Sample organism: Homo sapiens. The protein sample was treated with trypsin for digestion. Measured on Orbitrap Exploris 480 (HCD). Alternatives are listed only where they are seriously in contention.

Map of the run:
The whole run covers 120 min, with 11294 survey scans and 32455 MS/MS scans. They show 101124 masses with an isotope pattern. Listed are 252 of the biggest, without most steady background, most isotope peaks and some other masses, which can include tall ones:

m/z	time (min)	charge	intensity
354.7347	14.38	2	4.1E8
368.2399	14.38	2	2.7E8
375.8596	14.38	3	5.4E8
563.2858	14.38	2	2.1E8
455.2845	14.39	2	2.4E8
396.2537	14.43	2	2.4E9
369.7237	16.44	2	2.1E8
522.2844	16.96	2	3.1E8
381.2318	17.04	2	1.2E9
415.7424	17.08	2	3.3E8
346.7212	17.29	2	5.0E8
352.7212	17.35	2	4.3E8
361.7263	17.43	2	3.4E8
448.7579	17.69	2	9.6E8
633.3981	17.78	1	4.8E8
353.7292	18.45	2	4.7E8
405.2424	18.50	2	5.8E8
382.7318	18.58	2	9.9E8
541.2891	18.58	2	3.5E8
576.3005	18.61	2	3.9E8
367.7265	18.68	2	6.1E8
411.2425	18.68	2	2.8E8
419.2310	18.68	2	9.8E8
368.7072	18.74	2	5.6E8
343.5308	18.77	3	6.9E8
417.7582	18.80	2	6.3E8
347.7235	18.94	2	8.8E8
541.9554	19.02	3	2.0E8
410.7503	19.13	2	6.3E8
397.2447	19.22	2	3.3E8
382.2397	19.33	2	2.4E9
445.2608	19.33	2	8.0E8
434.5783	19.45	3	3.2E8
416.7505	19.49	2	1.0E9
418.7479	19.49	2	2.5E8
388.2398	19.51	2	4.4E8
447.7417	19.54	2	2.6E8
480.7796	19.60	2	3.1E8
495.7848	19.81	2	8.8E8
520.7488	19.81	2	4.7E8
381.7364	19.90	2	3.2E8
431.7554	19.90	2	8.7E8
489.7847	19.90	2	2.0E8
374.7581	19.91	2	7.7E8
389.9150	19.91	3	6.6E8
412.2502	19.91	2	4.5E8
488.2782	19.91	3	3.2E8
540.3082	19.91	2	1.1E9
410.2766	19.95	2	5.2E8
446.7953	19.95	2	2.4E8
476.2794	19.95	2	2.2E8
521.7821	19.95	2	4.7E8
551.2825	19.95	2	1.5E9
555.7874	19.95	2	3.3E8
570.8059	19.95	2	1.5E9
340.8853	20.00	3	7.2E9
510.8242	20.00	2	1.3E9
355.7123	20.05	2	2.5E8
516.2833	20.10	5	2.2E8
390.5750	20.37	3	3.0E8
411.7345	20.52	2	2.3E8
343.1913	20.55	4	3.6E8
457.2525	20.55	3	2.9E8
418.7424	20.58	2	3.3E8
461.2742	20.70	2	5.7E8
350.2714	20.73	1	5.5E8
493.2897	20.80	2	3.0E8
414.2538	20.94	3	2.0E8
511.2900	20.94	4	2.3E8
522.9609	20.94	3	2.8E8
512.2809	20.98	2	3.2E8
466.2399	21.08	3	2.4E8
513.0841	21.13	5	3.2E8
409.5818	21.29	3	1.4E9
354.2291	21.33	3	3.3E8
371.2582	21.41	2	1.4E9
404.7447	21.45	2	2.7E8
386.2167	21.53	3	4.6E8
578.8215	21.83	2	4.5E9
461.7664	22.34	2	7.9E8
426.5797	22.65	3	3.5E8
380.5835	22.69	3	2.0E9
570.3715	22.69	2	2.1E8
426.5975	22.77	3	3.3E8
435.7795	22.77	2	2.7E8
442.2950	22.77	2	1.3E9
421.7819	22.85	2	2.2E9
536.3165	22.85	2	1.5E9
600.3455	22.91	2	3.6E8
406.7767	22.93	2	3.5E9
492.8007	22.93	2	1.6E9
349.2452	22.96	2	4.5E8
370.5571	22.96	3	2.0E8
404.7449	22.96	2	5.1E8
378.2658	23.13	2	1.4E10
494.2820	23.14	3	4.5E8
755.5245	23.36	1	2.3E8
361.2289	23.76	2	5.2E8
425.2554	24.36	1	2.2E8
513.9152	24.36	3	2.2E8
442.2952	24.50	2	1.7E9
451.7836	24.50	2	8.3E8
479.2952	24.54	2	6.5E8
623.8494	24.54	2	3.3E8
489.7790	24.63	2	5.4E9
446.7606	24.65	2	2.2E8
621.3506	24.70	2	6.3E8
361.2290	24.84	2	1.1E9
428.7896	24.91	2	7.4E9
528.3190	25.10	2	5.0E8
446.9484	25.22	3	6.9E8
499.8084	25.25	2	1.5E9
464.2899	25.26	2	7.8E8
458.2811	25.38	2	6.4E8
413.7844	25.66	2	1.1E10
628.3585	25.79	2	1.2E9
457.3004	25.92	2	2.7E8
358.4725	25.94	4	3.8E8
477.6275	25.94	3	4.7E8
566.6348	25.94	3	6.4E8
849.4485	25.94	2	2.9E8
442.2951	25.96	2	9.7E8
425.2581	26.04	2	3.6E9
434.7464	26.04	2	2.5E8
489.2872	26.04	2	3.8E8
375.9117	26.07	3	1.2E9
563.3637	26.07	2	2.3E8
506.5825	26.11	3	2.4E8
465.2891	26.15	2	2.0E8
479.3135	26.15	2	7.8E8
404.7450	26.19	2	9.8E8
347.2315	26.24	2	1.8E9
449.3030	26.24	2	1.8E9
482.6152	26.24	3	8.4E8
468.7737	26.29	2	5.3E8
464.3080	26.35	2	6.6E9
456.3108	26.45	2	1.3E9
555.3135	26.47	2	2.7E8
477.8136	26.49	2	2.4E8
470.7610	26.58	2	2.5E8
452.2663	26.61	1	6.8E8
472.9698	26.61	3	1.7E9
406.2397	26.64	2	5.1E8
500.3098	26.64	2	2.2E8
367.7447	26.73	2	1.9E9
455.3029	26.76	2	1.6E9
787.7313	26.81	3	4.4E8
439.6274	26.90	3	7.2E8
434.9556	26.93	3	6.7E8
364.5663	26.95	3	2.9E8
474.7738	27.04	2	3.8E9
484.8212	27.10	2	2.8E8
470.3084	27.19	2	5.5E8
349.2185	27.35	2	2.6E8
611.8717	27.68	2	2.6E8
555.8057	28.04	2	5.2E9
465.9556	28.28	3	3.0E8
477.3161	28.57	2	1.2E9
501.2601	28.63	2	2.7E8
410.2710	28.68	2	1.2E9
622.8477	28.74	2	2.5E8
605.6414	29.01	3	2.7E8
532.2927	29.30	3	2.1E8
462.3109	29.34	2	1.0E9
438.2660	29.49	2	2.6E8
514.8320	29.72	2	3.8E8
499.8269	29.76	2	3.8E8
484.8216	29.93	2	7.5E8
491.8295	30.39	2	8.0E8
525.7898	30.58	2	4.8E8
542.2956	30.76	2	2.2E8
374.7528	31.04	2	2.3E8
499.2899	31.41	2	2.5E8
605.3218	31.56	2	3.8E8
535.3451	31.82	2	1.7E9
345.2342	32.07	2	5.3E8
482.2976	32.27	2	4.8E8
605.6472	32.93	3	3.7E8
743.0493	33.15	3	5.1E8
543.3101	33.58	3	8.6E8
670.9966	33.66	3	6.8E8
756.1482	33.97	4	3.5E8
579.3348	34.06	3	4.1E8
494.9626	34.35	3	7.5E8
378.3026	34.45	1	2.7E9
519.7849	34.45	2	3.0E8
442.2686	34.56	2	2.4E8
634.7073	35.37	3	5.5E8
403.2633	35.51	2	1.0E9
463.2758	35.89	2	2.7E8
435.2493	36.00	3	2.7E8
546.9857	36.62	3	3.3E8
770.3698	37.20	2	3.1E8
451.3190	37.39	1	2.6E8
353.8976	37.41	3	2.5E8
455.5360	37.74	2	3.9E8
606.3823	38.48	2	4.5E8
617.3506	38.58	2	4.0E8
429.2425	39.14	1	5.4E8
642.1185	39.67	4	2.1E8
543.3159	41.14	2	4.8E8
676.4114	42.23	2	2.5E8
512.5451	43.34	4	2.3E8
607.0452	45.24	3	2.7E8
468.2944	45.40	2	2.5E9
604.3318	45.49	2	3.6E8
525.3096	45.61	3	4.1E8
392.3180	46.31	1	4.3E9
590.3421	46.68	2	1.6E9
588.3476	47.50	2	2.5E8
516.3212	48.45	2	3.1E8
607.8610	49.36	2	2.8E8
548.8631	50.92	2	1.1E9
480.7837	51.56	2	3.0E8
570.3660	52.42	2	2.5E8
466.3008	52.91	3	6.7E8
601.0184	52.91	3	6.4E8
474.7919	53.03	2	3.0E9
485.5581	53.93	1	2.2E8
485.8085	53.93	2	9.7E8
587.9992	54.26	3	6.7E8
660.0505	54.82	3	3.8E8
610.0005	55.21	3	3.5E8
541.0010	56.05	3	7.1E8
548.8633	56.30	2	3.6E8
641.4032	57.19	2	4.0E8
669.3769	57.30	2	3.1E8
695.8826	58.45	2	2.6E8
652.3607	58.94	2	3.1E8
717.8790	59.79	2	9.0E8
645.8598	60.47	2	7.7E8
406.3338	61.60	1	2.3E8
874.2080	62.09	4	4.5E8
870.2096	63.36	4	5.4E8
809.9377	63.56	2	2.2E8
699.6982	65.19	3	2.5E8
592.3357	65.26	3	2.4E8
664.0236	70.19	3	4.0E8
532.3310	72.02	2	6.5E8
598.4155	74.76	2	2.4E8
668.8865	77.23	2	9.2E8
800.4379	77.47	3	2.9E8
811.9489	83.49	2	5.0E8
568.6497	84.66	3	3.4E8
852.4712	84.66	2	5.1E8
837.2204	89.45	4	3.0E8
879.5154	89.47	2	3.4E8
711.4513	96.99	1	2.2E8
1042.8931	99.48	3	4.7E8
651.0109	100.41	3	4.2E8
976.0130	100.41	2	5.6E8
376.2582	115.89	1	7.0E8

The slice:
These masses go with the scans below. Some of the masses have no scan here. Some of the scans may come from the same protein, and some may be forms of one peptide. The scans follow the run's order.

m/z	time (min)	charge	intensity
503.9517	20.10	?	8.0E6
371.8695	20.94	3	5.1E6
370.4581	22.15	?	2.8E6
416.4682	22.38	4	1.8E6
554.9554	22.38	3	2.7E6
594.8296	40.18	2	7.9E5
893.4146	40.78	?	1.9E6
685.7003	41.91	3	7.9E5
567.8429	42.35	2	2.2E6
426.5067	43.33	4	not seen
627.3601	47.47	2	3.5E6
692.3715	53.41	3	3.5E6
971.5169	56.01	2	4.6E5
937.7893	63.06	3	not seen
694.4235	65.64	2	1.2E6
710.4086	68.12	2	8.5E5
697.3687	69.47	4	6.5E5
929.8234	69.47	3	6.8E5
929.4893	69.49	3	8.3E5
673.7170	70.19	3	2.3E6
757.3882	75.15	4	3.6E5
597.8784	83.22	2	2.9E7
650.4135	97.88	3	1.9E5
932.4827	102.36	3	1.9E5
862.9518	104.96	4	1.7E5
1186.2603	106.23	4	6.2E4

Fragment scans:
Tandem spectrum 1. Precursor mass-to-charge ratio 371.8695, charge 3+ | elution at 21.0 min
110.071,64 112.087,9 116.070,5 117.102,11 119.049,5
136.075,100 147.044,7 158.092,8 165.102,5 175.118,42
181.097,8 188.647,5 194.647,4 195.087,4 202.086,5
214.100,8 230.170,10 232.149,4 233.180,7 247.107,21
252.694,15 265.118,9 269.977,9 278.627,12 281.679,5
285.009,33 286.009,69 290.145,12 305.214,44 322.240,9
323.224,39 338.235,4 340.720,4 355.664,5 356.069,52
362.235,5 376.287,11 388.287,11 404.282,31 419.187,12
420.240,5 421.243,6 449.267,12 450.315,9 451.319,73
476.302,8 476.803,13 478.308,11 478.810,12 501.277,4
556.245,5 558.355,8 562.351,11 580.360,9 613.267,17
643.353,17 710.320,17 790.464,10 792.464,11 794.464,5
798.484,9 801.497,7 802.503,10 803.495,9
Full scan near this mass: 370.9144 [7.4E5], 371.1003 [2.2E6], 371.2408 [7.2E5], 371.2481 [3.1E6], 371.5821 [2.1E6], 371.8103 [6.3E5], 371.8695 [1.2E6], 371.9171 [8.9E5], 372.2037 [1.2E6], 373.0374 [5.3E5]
Best hit: [TMTpro]-VPGHEDR
Conf.: confident
Next best: none found
Fragment matches: {"immonium H": 110.071, "immonium R-NH3": 112.087, "y1-NH3+": 158.092, "y1+": 175.118, "y4++": 278.627, "y2+": 290.145, "cleaved tag": 305.214, "y6++": 355.664, "a1+": 376.287, "b1+": 404.282, "y3+": 419.187, "y4+": 556.245, "b3+": 558.355, "y5+": 613.267, "y6+": 710.320}

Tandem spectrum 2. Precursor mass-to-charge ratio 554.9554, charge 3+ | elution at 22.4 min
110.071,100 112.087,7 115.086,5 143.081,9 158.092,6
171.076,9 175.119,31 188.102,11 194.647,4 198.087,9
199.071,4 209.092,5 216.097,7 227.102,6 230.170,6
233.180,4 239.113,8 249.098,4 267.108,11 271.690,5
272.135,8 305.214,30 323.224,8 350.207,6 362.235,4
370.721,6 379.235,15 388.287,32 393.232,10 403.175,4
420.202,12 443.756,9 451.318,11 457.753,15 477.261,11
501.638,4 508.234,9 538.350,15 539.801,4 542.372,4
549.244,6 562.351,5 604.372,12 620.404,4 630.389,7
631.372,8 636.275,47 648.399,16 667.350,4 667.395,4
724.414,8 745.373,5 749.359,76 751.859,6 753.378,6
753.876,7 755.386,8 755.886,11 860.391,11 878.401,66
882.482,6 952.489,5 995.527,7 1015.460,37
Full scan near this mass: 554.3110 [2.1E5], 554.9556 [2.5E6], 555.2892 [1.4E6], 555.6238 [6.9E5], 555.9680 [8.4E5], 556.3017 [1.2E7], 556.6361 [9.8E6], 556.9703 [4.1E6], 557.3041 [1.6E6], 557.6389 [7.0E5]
Best hit: NTK[TMTpro]HEISEMNR
Conf.: confident
Next best: none found
Fragment matches: {"immonium H": 110.071, "immonium R-NH3": 112.087, "y1-NH3+": 158.092, "y1+": 175.119, "a2+": 188.102, "b2-H2O+": 198.087, "b2-NH3+": 199.071, "b2+": 216.097, "internal HE-CO": 239.113, "internal HE-H2O": 249.098, "internal HE": 267.108, "y2-NH3+": 272.135, "cleaved tag": 305.214, "b4++": 393.232, "y3-NH3+": 403.175, "y3+": 420.202, "b5++": 457.753, "y8++": 508.234, "y4+": 549.244, "a3+": 620.404, "b3-H2O+": 630.389, "b3-NH3+": 631.372, "y5+": 636.275, "b3+": 648.399, "y6+": 749.359, "y7-H2O+": 860.391, "y7+": 878.401, "y8+": 1015.460}

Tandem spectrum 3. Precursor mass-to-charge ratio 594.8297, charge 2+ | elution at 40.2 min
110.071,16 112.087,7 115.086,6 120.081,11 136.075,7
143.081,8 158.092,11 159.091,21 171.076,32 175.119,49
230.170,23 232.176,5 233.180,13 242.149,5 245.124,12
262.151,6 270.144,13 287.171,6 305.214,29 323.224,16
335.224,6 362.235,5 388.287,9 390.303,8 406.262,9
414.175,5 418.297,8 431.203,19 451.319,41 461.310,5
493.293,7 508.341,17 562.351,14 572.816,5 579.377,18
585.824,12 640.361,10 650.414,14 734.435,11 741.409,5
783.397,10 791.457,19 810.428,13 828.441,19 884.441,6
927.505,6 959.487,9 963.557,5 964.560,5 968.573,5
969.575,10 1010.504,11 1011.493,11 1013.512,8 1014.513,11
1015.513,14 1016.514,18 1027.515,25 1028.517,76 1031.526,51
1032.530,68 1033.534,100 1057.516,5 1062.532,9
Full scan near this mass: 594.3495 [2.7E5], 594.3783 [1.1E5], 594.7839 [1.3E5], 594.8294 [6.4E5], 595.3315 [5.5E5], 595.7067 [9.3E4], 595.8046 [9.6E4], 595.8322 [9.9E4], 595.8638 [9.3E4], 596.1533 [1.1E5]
Best hit: [TMTpro]-TSFTSVSR
Conf.: confident
Next best: none found
Fragment matches: {"immonium R-NH3": 112.087, "immonium F": 120.081, "y1-NH3+": 158.092, "y1+": 175.119, "y2-NH3+": 245.124, "y2+": 262.151, "cleaved tag": 305.214, "b1+": 406.262, "b2+": 493.293, "precursor-H2O++": 585.824, "b3+": 640.361, "b4+": 741.409, "y7+": 783.397, "b5-H2O+": 810.428, "b5+": 828.441, "b6+": 927.505}

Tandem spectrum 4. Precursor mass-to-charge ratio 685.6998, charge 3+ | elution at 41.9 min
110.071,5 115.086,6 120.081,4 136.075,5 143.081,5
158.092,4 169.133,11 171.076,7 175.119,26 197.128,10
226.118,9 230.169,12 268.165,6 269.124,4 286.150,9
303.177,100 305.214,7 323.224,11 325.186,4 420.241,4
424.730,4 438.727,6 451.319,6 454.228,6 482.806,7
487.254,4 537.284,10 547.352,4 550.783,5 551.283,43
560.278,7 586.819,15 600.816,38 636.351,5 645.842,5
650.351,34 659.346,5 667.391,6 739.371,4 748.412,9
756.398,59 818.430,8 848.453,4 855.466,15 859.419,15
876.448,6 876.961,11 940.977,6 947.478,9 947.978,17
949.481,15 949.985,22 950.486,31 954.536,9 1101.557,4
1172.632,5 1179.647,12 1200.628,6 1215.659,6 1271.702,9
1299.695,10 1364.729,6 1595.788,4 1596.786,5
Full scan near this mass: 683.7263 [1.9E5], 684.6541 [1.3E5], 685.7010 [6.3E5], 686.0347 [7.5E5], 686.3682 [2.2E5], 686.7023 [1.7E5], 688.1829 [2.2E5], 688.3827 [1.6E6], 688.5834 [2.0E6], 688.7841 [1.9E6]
Best hit: [TMTpro]-DRDGQPQVVPVAADQR
Conf.: confident
Next best: none found
Fragment matches: {"internal AA-CO": 115.086, "internal AA": 143.081, "y1-NH3+": 158.092, "internal VP-CO": 169.133, "y1+": 175.119, "internal VP": 197.128, "internal QP": 226.118, "internal PVA": 268.165, "y2-NH3+": 286.150, "y2+": 303.177, "cleaved tag": 305.214, "internal PQV": 325.186, "b1+": 420.241, "b5++": 438.727, "internal PVAAD": 454.228, "b6++": 487.254, "b7++": 551.283, "y5+": 560.278, "b8++": 600.816, "y12-NH3++": 645.842, "b9++": 650.351, "y6+": 659.346, "y7-NH3+": 739.371, "b11++": 748.412, "y7+": 756.398, "y15++": 818.430, "a5+": 848.453, "y8+": 855.466, "b5-NH3+": 859.419, "b5+": 876.448, "b14++": 876.961, "y9+": 954.536, "b7+": 1101.557, "a8+": 1172.632, "y11+": 1179.647, "b8+": 1200.628, "a9+": 1271.702, "b9+": 1299.695, "y13+": 1364.729}

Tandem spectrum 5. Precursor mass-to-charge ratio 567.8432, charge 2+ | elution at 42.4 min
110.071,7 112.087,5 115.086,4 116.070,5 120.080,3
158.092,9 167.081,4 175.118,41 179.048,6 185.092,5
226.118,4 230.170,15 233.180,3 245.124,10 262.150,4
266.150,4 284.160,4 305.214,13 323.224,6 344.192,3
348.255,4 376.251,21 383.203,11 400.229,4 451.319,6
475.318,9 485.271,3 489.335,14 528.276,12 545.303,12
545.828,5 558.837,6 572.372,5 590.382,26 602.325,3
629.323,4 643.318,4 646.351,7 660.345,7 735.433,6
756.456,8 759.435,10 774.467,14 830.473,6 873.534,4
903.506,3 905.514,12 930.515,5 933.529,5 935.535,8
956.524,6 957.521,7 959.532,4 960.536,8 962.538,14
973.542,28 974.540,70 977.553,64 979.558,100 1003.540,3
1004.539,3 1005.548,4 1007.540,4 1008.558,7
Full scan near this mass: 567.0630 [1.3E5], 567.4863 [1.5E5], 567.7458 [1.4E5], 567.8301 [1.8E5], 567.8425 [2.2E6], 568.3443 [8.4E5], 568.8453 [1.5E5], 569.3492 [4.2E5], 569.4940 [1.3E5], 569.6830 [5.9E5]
Best hit: [TMTpro]-AITPSVSR
Conf.: confident
Next best: none found
Fragment matches: {"immonium R-NH3": 112.087, "y1-NH3+": 158.092, "y1+": 175.118, "y2-NH3+": 245.124, "y2+": 262.150, "internal PSV-H2O": 266.150, "internal PSV": 284.160, "cleaved tag": 305.214, "y3-NH3+": 344.192, "a1+": 348.255, "b1+": 376.251, "b2+": 489.335, "y5-NH3+": 528.276, "y5+": 545.303, "precursor-H2O++": 558.837, "b3-H2O+": 572.372, "b3+": 590.382, "y6-NH3+": 629.323, "y6+": 646.351, "b5-H2O+": 756.456, "y7+": 759.435, "b5+": 774.467, "b6+": 873.534}

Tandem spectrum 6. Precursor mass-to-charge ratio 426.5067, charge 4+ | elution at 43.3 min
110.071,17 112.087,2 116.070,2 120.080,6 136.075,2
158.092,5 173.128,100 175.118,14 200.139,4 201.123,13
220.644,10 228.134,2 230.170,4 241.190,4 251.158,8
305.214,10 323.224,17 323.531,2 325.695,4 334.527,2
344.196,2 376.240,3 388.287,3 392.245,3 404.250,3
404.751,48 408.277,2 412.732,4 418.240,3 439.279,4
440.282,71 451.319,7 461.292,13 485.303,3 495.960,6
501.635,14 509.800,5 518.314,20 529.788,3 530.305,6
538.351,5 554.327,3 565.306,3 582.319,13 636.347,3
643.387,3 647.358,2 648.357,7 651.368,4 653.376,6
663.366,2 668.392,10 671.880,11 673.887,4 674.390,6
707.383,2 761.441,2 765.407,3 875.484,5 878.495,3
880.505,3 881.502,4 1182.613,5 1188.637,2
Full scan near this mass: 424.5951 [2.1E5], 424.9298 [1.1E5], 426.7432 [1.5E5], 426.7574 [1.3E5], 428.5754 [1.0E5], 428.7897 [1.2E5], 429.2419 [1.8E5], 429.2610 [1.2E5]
Best hit: [TMTpro]-SLYNLGGSK[TMTpro]R
Conf.: confident
Next best: none found
Fragment matches: {"immonium R-NH3": 112.087, "immonium Y": 136.075, "y1-NH3+": 158.092, "y1+": 175.118, "internal LGG": 228.134, "cleaved tag": 305.214, "y4++": 376.240, "b1+": 392.245, "y5++": 404.751, "y6++": 461.292, "y7-NH3++": 509.800, "y7++": 518.314, "b3+": 668.392, "b4-NH3+": 765.407, "b5-NH3+": 878.495}

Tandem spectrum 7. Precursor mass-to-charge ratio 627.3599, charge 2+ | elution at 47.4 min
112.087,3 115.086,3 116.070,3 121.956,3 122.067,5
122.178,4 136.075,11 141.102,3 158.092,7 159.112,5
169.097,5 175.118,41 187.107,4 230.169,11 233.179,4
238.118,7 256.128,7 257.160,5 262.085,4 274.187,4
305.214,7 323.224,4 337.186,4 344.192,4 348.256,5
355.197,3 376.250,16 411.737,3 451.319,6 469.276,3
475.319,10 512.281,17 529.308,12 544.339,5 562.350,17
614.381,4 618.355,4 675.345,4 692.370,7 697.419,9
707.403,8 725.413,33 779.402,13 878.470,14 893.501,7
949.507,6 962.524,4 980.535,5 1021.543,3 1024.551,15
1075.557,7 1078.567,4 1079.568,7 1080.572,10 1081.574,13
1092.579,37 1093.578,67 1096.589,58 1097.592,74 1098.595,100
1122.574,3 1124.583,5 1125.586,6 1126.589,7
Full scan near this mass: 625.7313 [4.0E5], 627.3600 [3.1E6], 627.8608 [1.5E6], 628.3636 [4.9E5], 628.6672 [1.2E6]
Best hit: [TMTpro]-AVSYPASVR
Conf.: confident
Next best: none found
Fragment matches: {"immonium R-NH3": 112.087, "immonium Y": 136.075, "y1-NH3+": 158.092, "y1+": 175.118, "internal PAS-H2O": 238.118, "internal PAS": 256.128, "y2-NH3+": 257.160, "y2+": 274.187, "cleaved tag": 305.214, "y3-NH3+": 344.192, "a1+": 348.256, "internal PASV": 355.197, "b1+": 376.250, "b2+": 475.319, "y5-NH3+": 512.281, "y5+": 529.308, "b3-H2O+": 544.339, "b3+": 562.350, "precursor-H2O++": 618.355, "y6-NH3+": 675.345, "y6+": 692.370, "a4+": 697.419, "b4-H2O+": 707.403, "b4+": 725.413, "y7+": 779.402, "y8+": 878.470, "b6+": 893.501, "b7-H2O+": 962.524, "b7+": 980.535}

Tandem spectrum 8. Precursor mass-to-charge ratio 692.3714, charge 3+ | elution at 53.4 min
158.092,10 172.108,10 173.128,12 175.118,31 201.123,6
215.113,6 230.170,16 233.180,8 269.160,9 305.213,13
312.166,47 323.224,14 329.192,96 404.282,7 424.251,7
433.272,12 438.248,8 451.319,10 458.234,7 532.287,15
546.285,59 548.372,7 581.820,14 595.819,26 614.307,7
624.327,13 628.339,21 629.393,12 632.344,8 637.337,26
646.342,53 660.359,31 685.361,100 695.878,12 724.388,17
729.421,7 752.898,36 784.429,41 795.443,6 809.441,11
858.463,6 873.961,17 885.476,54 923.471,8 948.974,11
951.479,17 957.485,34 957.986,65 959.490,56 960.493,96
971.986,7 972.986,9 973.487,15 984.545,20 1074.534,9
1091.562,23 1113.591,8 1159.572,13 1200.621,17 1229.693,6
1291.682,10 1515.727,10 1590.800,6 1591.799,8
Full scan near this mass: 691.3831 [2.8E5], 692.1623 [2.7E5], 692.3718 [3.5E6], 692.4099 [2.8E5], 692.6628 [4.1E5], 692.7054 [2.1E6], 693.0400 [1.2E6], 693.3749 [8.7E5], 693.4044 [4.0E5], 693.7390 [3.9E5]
Best hit: [TMTpro]-VRGEESEVTVGGLEPGR
Conf.: confident
Next best: none found
Fragment matches: {"y1-NH3+": 158.092, "internal VT-CO": 173.128, "y1+": 175.118, "internal VT": 201.123, "y2-NH3+": 215.113, "cleaved tag": 305.213, "y3-NH3+": 312.166, "y3+": 329.192, "b1+": 404.282, "b5++": 438.248, "y4+": 458.234, "b7++": 546.285, "b8++": 595.819, "y6+": 628.339, "b9-H2O++": 637.337, "b9++": 646.342, "y7+": 685.361, "b10++": 695.878, "b11++": 724.388, "b4-NH3+": 729.421, "b12++": 752.898, "y8+": 784.429, "b13++": 809.441, "b5-NH3+": 858.463, "b14++": 873.961, "y9+": 885.476, "y10+": 984.545, "b7-NH3+": 1074.534, "b7+": 1091.562, "y11+": 1113.591, "y12+": 1200.621, "b9+": 1291.682, "y15+": 1515.727}

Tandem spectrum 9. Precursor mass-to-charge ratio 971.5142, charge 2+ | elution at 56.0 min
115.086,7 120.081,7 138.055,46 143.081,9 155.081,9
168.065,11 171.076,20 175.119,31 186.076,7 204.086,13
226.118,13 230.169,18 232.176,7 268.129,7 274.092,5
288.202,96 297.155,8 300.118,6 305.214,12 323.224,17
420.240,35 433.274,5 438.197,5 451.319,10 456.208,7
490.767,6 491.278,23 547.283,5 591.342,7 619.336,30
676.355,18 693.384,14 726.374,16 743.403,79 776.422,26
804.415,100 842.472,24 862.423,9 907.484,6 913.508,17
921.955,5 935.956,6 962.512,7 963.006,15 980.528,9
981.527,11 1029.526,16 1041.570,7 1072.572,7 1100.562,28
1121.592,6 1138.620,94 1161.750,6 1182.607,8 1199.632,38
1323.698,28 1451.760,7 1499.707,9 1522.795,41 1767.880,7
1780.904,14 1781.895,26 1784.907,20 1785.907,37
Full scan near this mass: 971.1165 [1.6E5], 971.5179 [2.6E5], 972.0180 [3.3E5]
Best hit: [TMTpro]-DAQGQPQAVPVSGDLR
Conf.: confident
Next best: none found
Fragment matches: {"y1+": 175.119, "internal QP": 226.118, "y2+": 288.202, "internal PQA": 297.155, "cleaved tag": 305.214, "b1+": 420.240, "internal PVSGD": 456.208, "b2+": 491.278, "y5+": 547.283, "a3+": 591.342, "b3+": 619.336, "b4+": 676.355, "y7+": 743.403, "a5+": 776.422, "b5+": 804.415, "y8+": 842.472, "y9+": 913.508, "precursor-H2O++": 962.512, "precursor-NH3++": 963.006, "b7+": 1029.526, "y10+": 1041.570, "a8+": 1072.572, "b8+": 1100.562, "y11-NH3+": 1121.592, "y11+": 1138.620, "b9-NH3+": 1182.607, "b9+": 1199.632, "y13+": 1323.698, "y14+": 1451.760, "y15+": 1522.795}

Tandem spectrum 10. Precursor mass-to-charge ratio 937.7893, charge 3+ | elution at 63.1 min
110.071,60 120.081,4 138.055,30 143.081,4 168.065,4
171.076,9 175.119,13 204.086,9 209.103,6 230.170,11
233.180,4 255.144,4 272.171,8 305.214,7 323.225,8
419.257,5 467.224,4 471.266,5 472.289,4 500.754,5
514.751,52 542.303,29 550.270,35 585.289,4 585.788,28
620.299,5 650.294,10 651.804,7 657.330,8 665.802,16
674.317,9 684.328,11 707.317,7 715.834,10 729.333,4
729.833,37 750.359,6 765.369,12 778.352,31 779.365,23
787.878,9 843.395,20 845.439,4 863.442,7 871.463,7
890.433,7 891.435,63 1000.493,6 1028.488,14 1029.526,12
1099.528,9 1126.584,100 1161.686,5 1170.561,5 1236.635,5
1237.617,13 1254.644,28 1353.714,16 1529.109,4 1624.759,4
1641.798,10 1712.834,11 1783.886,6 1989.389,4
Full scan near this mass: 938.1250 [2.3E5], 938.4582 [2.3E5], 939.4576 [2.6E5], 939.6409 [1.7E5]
Best hit: [TMTpro]-DDDGALHAAC[Carbamidomethyl]QVQPSATLDAAQPR
Conf.: confident
Next best: none found
Fragment matches: {"immonium H": 110.071, "internal AA": 143.081, "y1+": 175.119, "internal HA": 209.103, "y2-NH3+": 255.144, "y2+": 272.171, "cleaved tag": 305.214, "y4+": 471.266, "b7++": 514.751, "y5+": 542.303, "b8++": 550.270, "internal PSATLD": 585.289, "b9++": 585.788, "b3+": 650.294, "y6+": 657.330, "b10++": 665.802, "b4+": 707.317, "b11++": 729.833, "a5+": 750.359, "b5+": 778.352, "b12++": 779.365, "b13++": 843.395, "a6+": 863.442, "y8+": 871.463, "b6+": 891.435, "b7+": 1028.488, "y10+": 1029.526, "b8+": 1099.528, "y11+": 1126.584, "b9+": 1170.561, "y12-H2O+": 1236.635, "y12-NH3+": 1237.617, "y12+": 1254.644, "y13+": 1353.714, "y15-NH3+": 1624.759, "y15+": 1641.798, "y16+": 1712.834, "y17+": 1783.886}

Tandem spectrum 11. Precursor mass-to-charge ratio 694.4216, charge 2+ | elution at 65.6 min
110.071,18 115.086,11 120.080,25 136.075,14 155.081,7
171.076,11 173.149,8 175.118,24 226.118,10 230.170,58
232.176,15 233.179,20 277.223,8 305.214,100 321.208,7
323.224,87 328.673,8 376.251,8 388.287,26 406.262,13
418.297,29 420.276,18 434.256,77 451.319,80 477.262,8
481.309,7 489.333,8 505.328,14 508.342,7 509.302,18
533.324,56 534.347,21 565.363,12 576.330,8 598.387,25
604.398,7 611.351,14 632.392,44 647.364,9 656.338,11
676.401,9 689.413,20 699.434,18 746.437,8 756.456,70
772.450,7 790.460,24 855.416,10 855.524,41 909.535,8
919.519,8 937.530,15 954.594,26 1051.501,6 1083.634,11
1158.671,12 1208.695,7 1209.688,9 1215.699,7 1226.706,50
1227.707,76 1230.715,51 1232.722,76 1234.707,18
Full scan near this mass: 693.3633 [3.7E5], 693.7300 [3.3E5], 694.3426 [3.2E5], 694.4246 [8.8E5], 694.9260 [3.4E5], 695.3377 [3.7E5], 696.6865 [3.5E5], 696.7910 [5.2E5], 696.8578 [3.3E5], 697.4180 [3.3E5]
Best hit: [TMTpro]-EVVGTFK[TMTpro]
Conf.: confident
Next best: none found
Fragment matches: {"immonium F": 120.080, "cleaved tag": 305.214, "a1+": 406.262, "b1+": 434.256, "y1+": 451.319, "a2+": 505.328, "b2+": 533.324, "y2+": 598.387, "a3+": 604.398, "b3+": 632.392, "b4+": 689.413, "y3+": 699.434, "y4+": 756.456, "b5-H2O+": 772.450, "b5+": 790.460, "y5+": 855.524, "a6+": 909.535, "b6-H2O+": 919.519, "b6+": 937.530, "y6+": 954.594}

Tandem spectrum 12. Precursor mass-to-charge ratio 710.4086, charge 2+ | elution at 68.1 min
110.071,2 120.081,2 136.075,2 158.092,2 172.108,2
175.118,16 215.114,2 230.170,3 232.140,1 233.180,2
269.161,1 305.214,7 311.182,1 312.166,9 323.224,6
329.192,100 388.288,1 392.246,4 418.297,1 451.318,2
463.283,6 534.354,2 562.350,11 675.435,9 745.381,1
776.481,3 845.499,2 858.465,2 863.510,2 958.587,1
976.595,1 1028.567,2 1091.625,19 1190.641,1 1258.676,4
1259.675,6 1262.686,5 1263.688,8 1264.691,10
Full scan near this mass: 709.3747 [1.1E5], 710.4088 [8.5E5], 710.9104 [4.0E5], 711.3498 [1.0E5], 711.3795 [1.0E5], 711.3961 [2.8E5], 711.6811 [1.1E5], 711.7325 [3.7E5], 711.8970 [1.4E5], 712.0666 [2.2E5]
Best hit: [TMTpro]-SAVITSLDPGR
Conf.: confident
Next best: none found
Fragment matches: {"y1-NH3+": 158.092, "y1+": 175.118, "y2-NH3+": 215.114, "y2+": 232.140, "cleaved tag": 305.214, "y3-H2O+": 311.182, "y3-NH3+": 312.166, "y3+": 329.192, "b1+": 392.246, "b2+": 463.283, "a3+": 534.354, "b3+": 562.350, "b4+": 675.435, "y7+": 745.381, "b5+": 776.481, "b6-H2O+": 845.499, "y8+": 858.465, "b6+": 863.510, "b7-H2O+": 958.587, "b7+": 976.595, "y10+": 1028.567, "b8+": 1091.625}

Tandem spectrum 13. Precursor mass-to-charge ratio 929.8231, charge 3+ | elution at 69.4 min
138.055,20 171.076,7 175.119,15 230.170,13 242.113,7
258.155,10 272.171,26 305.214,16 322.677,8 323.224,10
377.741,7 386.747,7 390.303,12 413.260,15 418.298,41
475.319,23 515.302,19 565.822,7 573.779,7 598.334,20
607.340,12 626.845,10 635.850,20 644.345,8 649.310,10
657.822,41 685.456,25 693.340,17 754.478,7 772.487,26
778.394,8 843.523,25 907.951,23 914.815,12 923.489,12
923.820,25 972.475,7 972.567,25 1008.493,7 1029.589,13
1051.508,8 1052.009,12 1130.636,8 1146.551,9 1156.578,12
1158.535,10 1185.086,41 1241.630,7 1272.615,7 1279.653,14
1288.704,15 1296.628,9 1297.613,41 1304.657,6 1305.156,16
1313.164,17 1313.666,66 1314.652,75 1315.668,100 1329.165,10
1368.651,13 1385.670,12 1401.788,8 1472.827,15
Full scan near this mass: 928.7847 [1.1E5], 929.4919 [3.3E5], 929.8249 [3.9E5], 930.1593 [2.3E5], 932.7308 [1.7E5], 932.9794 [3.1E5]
Best hit: [TMTpro]-LGPLSAEGTTGLAPAGQTSEESRPR at M+1
Conf.: confident
Next best: none found
Fragment matches: {"y1+": 175.119, "y4++": 258.155, "y2+": 272.171, "cleaved tag": 305.214, "y5++": 322.677, "a1+": 390.303, "b1+": 418.298, "b2+": 475.319, "y4+": 515.302, "y10++": 573.779, "y5+": 644.345, "y12-NH3++": 649.310, "y12++": 657.822, "b4+": 685.456, "y13++": 693.340, "b5-H2O+": 754.478, "b5+": 772.487, "y15++": 778.394, "b6+": 843.523, "y18++": 907.951, "precursor-H2O+++": 923.489, "precursor-NH3+++": 923.820, "y19++": 972.475, "b7+": 972.567, "b8+": 1029.589, "y21++": 1051.508, "y21++ isotope": 1052.009, "b9+": 1130.636, "y10+": 1146.551, "y23++": 1156.578, "y24++": 1185.086, "b11+": 1288.704, "y12-H2O+": 1296.628, "y12-NH3+": 1297.613, "y13-NH3+": 1368.651, "y13+": 1385.670, "b12+": 1401.788, "b13+": 1472.827}

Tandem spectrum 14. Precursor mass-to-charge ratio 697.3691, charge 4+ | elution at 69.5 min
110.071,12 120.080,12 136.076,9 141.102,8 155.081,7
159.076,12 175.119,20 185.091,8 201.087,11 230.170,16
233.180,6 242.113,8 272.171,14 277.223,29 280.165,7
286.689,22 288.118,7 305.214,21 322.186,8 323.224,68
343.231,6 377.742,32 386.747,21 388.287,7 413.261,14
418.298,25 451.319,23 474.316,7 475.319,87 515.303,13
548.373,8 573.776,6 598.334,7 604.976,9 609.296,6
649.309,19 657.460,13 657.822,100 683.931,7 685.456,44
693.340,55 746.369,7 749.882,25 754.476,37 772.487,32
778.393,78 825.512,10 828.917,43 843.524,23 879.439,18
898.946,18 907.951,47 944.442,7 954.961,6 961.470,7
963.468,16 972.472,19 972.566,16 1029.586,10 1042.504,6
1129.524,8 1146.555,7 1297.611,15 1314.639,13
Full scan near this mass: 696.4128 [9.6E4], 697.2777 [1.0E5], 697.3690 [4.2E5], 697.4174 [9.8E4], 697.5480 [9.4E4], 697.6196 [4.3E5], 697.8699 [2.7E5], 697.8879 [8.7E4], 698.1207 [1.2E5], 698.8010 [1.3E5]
Best hit: [TMTpro]-LGPLSAEGTTGLAPAGQTSEESRPR
Conf.: confident
Next best: none found
Fragment matches: {"internal GP": 155.081, "internal SA": 159.076, "y1+": 175.119, "internal AE": 201.087, "y2+": 272.171, "internal SAE": 288.118, "cleaved tag": 305.214, "b1+": 418.298, "b2+": 475.319, "y4+": 515.303, "y10++": 573.776, "y11++": 609.296, "y12-NH3++": 649.309, "a4+": 657.460, "y12++": 657.822, "b4+": 685.456, "y13++": 693.340, "y14++": 749.882, "b5-H2O+": 754.476, "b5+": 772.487, "y15++": 778.393, "b6-H2O+": 825.512, "y16++": 828.917, "b6+": 843.524, "y17++": 879.439, "y18-H2O++": 898.946, "y18++": 907.951, "y8-NH3+": 944.442, "y8+": 961.470, "y19-H2O++": 963.468, "y19++": 972.472, "b7+": 972.566, "b8+": 1029.586, "y21-H2O++": 1042.504, "y10-NH3+": 1129.524, "y10+": 1146.555, "y12-NH3+": 1297.611, "y12+": 1314.639}

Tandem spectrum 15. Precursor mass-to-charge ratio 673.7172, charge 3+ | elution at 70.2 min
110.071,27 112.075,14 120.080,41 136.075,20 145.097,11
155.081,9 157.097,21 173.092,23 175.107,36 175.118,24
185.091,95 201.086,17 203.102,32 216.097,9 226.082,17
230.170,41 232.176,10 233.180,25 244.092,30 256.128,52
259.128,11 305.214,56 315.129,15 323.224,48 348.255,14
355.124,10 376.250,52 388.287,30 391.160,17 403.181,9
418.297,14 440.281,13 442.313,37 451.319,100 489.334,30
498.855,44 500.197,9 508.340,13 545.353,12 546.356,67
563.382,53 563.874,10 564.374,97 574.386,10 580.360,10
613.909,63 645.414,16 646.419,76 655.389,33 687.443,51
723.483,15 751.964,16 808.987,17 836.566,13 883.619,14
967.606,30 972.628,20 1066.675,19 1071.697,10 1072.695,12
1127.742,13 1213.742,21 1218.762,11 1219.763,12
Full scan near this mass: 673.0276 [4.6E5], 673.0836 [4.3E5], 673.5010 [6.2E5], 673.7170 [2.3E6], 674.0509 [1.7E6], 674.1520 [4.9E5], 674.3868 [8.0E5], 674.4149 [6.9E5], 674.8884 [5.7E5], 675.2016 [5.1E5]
Best hit: TTAENEFVMLK[TMTpro]K[TMTpro]
Conf.: confident
Next best: none found
Fragment matches: {"immonium F": 120.080, "internal TA-CO": 145.097, "internal TA-H2O": 155.081, "internal TA": 173.092, "a2+": 175.107, "b2-H2O+": 185.091, "internal AE": 201.086, "b2+": 203.102, "internal EN-CO": 216.097, "internal EN-H2O": 226.082, "internal EN": 244.092, "b3-H2O+": 256.128, "cleaved tag": 305.214, "internal AEN": 315.129, "internal NEF": 391.160, "b4+": 403.181, "y2++": 442.313, "y1+": 451.319, "y3++": 498.855, "b5-NH3+": 500.197, "y4++": 564.374, "y5++": 613.909, "y6++": 687.443, "y7++": 751.964, "y8++": 808.987, "y2+": 883.619, "y4+": 1127.742}

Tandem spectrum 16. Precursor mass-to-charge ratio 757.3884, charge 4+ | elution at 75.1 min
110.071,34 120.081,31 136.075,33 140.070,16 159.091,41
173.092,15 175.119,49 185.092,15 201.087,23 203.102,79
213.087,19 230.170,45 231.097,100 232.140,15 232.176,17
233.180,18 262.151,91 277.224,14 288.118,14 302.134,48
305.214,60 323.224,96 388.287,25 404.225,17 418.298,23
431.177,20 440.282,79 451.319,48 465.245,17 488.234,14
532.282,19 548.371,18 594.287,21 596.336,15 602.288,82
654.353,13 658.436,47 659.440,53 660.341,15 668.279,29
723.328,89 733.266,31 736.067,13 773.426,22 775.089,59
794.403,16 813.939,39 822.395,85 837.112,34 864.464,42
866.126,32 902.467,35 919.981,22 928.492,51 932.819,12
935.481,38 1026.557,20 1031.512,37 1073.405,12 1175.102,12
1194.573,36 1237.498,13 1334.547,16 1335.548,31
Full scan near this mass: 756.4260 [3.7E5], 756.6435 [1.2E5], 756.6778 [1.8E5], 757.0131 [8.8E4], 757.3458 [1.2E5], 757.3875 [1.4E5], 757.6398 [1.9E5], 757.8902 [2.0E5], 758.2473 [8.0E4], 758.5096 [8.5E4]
Best hit: [TMTpro]-TEAESWYQTK[TMTpro]YEELQQTAGR
Conf.: confident
Next best: none found
Fragment matches: {"immonium Y": 136.075, "immonium W": 159.091, "y1+": 175.119, "y2+": 232.140, "internal AES": 288.118, "cleaved tag": 305.214, "y4+": 404.225, "y5+": 532.282, "y6+": 660.341, "y7+": 773.426, "y11++": 813.939, "y12++": 864.464, "y8+": 902.467, "y13-NH3++": 919.981, "y13++": 928.492, "y9+": 1031.512, "b14-H2O++": 1175.102, "y10+": 1194.573}

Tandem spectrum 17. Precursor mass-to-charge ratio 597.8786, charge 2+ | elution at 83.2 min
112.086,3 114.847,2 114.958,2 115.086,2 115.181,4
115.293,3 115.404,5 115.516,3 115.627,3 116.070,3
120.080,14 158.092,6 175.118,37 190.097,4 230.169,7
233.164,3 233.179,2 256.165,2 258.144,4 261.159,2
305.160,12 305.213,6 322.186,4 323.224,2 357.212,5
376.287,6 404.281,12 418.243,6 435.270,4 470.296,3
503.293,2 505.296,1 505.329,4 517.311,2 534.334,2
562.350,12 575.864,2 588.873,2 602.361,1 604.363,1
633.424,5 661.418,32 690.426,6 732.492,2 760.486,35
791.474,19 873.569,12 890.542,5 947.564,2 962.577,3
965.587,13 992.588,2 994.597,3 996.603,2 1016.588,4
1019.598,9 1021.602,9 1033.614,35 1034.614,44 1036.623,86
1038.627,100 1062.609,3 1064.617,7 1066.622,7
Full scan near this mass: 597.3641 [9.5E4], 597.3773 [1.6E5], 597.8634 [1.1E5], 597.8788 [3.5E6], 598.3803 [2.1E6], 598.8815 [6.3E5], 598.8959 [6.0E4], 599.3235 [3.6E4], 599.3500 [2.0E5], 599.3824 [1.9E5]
Best hit: [TMTpro]-VTGVVLFR
Conf.: confident
Next best: none found
Fragment matches: {"immonium R-NH3": 112.086, "immonium F": 120.080, "y1-NH3+": 158.092, "y1+": 175.118, "internal GVV": 256.165, "internal TGV": 258.144, "y2-NH3+": 305.160, "cleaved tag": 305.213, "y2+": 322.186, "internal TGVV": 357.212, "a1+": 376.287, "b1+": 404.281, "y3-NH3+": 418.243, "y3+": 435.270, "b2+": 505.329, "y4-NH3+": 517.311, "y4+": 534.334, "b3+": 562.350, "precursor-H2O++": 588.873, "a4+": 633.424, "b4+": 661.418, "y6+": 690.426, "a5+": 732.492, "b5+": 760.486, "y7+": 791.474, "b6+": 873.569}

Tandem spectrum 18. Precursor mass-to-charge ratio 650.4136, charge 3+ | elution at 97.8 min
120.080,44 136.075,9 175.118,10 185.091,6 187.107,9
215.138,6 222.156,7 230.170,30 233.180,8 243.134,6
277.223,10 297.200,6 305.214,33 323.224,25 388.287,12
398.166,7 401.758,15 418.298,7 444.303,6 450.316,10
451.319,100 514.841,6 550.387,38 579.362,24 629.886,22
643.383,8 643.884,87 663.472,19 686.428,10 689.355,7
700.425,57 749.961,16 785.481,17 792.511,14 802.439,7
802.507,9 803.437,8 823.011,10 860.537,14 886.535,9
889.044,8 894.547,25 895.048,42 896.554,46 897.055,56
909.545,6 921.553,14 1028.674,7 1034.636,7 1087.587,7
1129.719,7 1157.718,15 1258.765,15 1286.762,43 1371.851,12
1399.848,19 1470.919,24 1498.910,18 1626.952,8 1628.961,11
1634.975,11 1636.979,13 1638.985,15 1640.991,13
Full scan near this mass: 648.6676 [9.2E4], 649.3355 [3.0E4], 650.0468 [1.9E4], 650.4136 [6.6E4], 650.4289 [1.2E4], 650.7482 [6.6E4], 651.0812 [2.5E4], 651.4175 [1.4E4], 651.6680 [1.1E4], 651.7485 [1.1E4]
Best hit: [TMTpro]-VRLEILEELVK[TMTpro]
Conf.: confident
Next best: none found
Fragment matches: {"internal LE-CO": 215.138, "internal LE": 243.134, "cleaved tag": 305.214, "b4++": 401.758, "y1+": 451.319, "b6++": 514.841, "y2+": 550.387, "b7++": 579.362, "y8-H2O++": 629.886, "b8++": 643.884, "y3+": 663.472, "y9-H2O++": 686.428, "b9++": 700.425, "b10++": 749.961, "b4-NH3+": 785.481, "y4+": 792.511, "b4+": 802.507, "y5+": 921.553, "b6+": 1028.674, "y6+": 1034.636, "y7-H2O+": 1129.719, "b7+": 1157.718, "y8-H2O+": 1258.765, "b8+": 1286.762, "y9-H2O+": 1371.851, "b9+": 1399.848, "a10+": 1470.919, "b10+": 1498.910}

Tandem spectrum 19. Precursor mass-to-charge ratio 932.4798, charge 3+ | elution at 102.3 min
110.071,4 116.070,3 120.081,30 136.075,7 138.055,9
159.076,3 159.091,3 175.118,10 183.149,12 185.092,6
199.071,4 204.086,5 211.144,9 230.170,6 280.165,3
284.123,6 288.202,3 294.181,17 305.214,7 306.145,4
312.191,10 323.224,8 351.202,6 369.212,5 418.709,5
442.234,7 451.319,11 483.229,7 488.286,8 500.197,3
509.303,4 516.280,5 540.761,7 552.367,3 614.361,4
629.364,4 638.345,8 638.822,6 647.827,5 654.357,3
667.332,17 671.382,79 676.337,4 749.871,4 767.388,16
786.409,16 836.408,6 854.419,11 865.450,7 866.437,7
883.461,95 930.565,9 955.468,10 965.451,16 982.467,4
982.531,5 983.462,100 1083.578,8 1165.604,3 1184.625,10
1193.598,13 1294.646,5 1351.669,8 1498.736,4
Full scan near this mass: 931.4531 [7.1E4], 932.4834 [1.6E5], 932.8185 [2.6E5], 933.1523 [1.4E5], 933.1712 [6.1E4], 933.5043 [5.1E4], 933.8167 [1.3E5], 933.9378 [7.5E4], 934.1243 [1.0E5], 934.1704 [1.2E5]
Best hit: [TMTpro]-GFEESEPLTGFLTTVPDGPTQLR
Conf.: confident
Next best: none found
Fragment matches: {"immonium F": 120.081, "internal TG": 159.076, "y1+": 175.118, "internal PL-CO": 183.149, "internal PL": 211.144, "y2+": 288.202, "internal PLT-H2O": 294.181, "cleaved tag": 305.214, "internal TGF": 306.145, "internal PLT": 312.191, "internal PLTG": 369.212, "y8++": 442.234, "b2+": 509.303, "internal PLTGF": 516.280, "y5+": 614.361, "internal PLTGFL": 629.364, "b3+": 638.345, "y6-NH3+": 654.357, "y6+": 671.382, "b4+": 767.388, "y7+": 786.409, "b5-H2O+": 836.408, "b5+": 854.419, "y8-H2O+": 865.450, "y8-NH3+": 866.437, "y8+": 883.461, "a6+": 955.468, "b6-H2O+": 965.451, "y9+": 982.531, "b6+": 983.462, "y10+": 1083.578, "a8+": 1165.604, "y11+": 1184.625, "b8+": 1193.598, "b9+": 1294.646, "b10+": 1351.669, "b11+": 1498.736}

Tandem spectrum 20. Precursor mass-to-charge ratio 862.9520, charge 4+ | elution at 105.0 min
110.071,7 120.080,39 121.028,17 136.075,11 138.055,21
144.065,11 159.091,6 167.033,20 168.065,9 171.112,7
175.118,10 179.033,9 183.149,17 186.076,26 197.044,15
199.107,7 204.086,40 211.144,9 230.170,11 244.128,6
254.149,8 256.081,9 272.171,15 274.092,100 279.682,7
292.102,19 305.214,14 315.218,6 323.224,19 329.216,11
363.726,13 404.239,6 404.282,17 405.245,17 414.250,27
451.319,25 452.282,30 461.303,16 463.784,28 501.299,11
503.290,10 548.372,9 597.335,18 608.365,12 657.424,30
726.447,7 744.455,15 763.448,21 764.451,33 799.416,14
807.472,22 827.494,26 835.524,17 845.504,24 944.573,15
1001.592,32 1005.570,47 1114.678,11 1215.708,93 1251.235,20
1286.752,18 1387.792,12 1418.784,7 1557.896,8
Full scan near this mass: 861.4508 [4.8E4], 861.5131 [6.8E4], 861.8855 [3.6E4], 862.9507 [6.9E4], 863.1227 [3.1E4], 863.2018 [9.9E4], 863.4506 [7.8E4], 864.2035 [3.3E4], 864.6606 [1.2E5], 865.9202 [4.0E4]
Best hit: [TMTpro]-VGPVSTVGITAPLPTPLPVEPR + O-linked sugar of composition HexNAc1Hex1NeuAc2 (+947.323 Da) (site open)
Conf.: probable
Next best: none found
Fragment matches: {"ox HexNAc fragment": 138.055, "ox HexNAc fragment": 144.065, "ox HexNAc-2H2O": 168.065, "internal GI": 171.112, "y1+": 175.118, "internal PL-CO": 183.149, "ox HexNAc-H2O": 186.076, "internal PT": 199.107, "ox HexNAc": 204.086, "internal PL": 211.144, "internal GPV": 254.149, "y2+": 272.171, "ox NeuAc-H2O": 274.092, "ox NeuAc": 292.102, "cleaved tag": 305.214, "y7++": 404.239, "b1+": 404.282, "b2+": 461.303, "y9++": 503.290, "y5+": 597.335, "b4+": 657.424, "b5-H2O+": 726.447, "b5+": 744.455, "y7+": 807.472, "b6-H2O+": 827.494, "b6+": 845.504, "b7+": 944.573, "b8+": 1001.592, "y9+": 1005.570, "b9+": 1114.678, "Y0++": 1251.235, "b11+": 1286.752, "y13+": 1387.792, "y15+": 1557.896}

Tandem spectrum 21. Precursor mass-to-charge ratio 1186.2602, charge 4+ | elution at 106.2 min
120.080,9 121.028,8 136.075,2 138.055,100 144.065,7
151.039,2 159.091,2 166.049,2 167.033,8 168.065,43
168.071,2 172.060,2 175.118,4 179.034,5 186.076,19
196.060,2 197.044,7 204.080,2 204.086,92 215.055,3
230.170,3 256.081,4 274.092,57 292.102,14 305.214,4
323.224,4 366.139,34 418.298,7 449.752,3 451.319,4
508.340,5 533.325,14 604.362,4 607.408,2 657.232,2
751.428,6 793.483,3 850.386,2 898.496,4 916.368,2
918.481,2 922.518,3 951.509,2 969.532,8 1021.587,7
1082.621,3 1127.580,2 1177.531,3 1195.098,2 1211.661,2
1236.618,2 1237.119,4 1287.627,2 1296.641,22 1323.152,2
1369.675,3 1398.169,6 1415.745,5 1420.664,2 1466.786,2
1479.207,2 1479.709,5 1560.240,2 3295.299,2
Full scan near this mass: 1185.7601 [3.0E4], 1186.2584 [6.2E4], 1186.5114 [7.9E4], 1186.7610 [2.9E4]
Best hit: [TMTpro]-LDAFFALEGFPTEPN[Glycan:HexNAc4Hex5Fuc1NeuAc2]SSSR at M+2
Conf.: probable
Next best: none found
Fragment matches: {"immonium F": 120.080, "ox HexNAc fragment": 138.055, "ox HexNAc fragment": 144.065, "ox HexNAc-2H2O": 168.065, "y1+": 175.118, "ox HexNAc-H2O": 186.076, "ox HexNAc": 204.086, "ox NeuAc-H2O": 274.092, "ox NeuAc": 292.102, "cleaved tag": 305.214, "ox HexHexNAc": 366.139, "b1+": 418.298, "b2+": 533.325, "b3+": 604.362, "ox HexHexNAcNeuAc": 657.232, "b4+": 751.428, "b5+": 898.496, "b6+": 969.532, "b7+": 1082.621, "Y0++": 1195.098, "b8+": 1211.661, "Y1++": 1296.641, "Y1+Fuc++": 1369.675, "Y2++": 1398.169, "b10+": 1415.745, "y13+": 1420.664, "Y3++": 1479.207, "Y3++ isotope": 1479.709, "Y4++": 1560.240}

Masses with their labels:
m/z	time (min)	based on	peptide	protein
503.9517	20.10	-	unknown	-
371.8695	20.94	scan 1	[TMTpro]-VPGHEDR	TNXB
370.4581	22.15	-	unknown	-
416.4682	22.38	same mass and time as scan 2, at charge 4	NTK[TMTpro]HEISEMNR	KRT5 (or a close relative), a contaminant
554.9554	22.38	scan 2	NTK[TMTpro]HEISEMNR	KRT5 (or a close relative), a contaminant
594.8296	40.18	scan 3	[TMTpro]-TSFTSVSR	KRT5 (or a close relative), a contaminant
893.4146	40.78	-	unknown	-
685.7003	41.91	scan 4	[TMTpro]-DRDGQPQVVPVAADQR	TNXB
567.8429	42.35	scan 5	[TMTpro]-AITPSVSR	KRT5 (or a close relative), a contaminant
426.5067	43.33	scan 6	[TMTpro]-SLYNLGGSK[TMTpro]R	KRT5 (or a close relative), a contaminant
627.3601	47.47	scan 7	[TMTpro]-AVSYPASVR	TNXB
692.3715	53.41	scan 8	[TMTpro]-VRGEESEVTVGGLEPGR	TNXB
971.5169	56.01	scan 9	[TMTpro]-DAQGQPQAVPVSGDLR	TNXB
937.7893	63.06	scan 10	[TMTpro]-DDDGALHAAC[Carbamidomethyl]QVQPSATLDAAQPR	SOD3
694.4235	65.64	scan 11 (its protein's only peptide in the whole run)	[TMTpro]-EVVGTFK[TMTpro]	BCAT1 (rests on one peptide)
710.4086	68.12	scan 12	[TMTpro]-SAVITSLDPGR	TNXB
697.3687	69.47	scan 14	[TMTpro]-LGPLSAEGTTGLAPAGQTSEESRPR	TNXB (or a close relative)
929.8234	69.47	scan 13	[TMTpro]-LGPLSAEGTTGLAPAGQTSEESRPR at M+1	TNXB (or a close relative)
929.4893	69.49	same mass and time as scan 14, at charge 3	[TMTpro]-LGPLSAEGTTGLAPAGQTSEESRPR	TNXB (or a close relative)
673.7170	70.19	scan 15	TTAENEFVMLK[TMTpro]K[TMTpro]	KRT5 (or a close relative), a contaminant
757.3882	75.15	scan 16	[TMTpro]-TEAESWYQTK[TMTpro]YEELQQTAGR	KRT5 (or a close relative), a contaminant
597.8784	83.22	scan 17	[TMTpro]-VTGVVLFR	SOD3
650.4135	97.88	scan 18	[TMTpro]-VRLEILEELVK[TMTpro]	TNXB
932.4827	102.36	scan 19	[TMTpro]-GFEESEPLTGFLTTVPDGPTQLR	TNXB
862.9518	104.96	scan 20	[TMTpro]-VGPVSTVGITAPLPTPLPVEPR and O-linked sugar of composition HexNAc1Hex1NeuAc2 (+947.323 Da), position not fixed by the fragments	TNXB
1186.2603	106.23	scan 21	[TMTpro]-LDAFFALEGFPTEPN[Glycan:HexNAc4Hex5Fuc1NeuAc2]SSSR at M+2	SOD3

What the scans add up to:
- Scans 1, 4, 7, 8, 9, 12, 13, 14, 18, 19 and 20: 10 peptides of Tenascin-X (TNXB, P22105). These scans cover residues 105-115, 915-923, 1114-1124, 1613-1628, 2349-2355, 2782-2798, 3243-3264, 3298-3313, 3633-3657 and 3830-3852 of its 4244 residues. 1 of the peptides could also come from a close relative.
- Scans 2, 3, 5, 6, 15 and 16: 6 peptides of Keratin, type II cytoskeletal 5 (KRT5, P13647), a common contaminant. These scans cover residues 22-37, 64-73, 266-277, 355-374 and 381-391 of its 590 residues.
- Scans 10, 17 and 21: 3 peptides of Extracellular superoxide dismutase [Cu-Zn] (SOD3, P08294). These scans cover residues 54-85 and 93-111 of its 240 residues.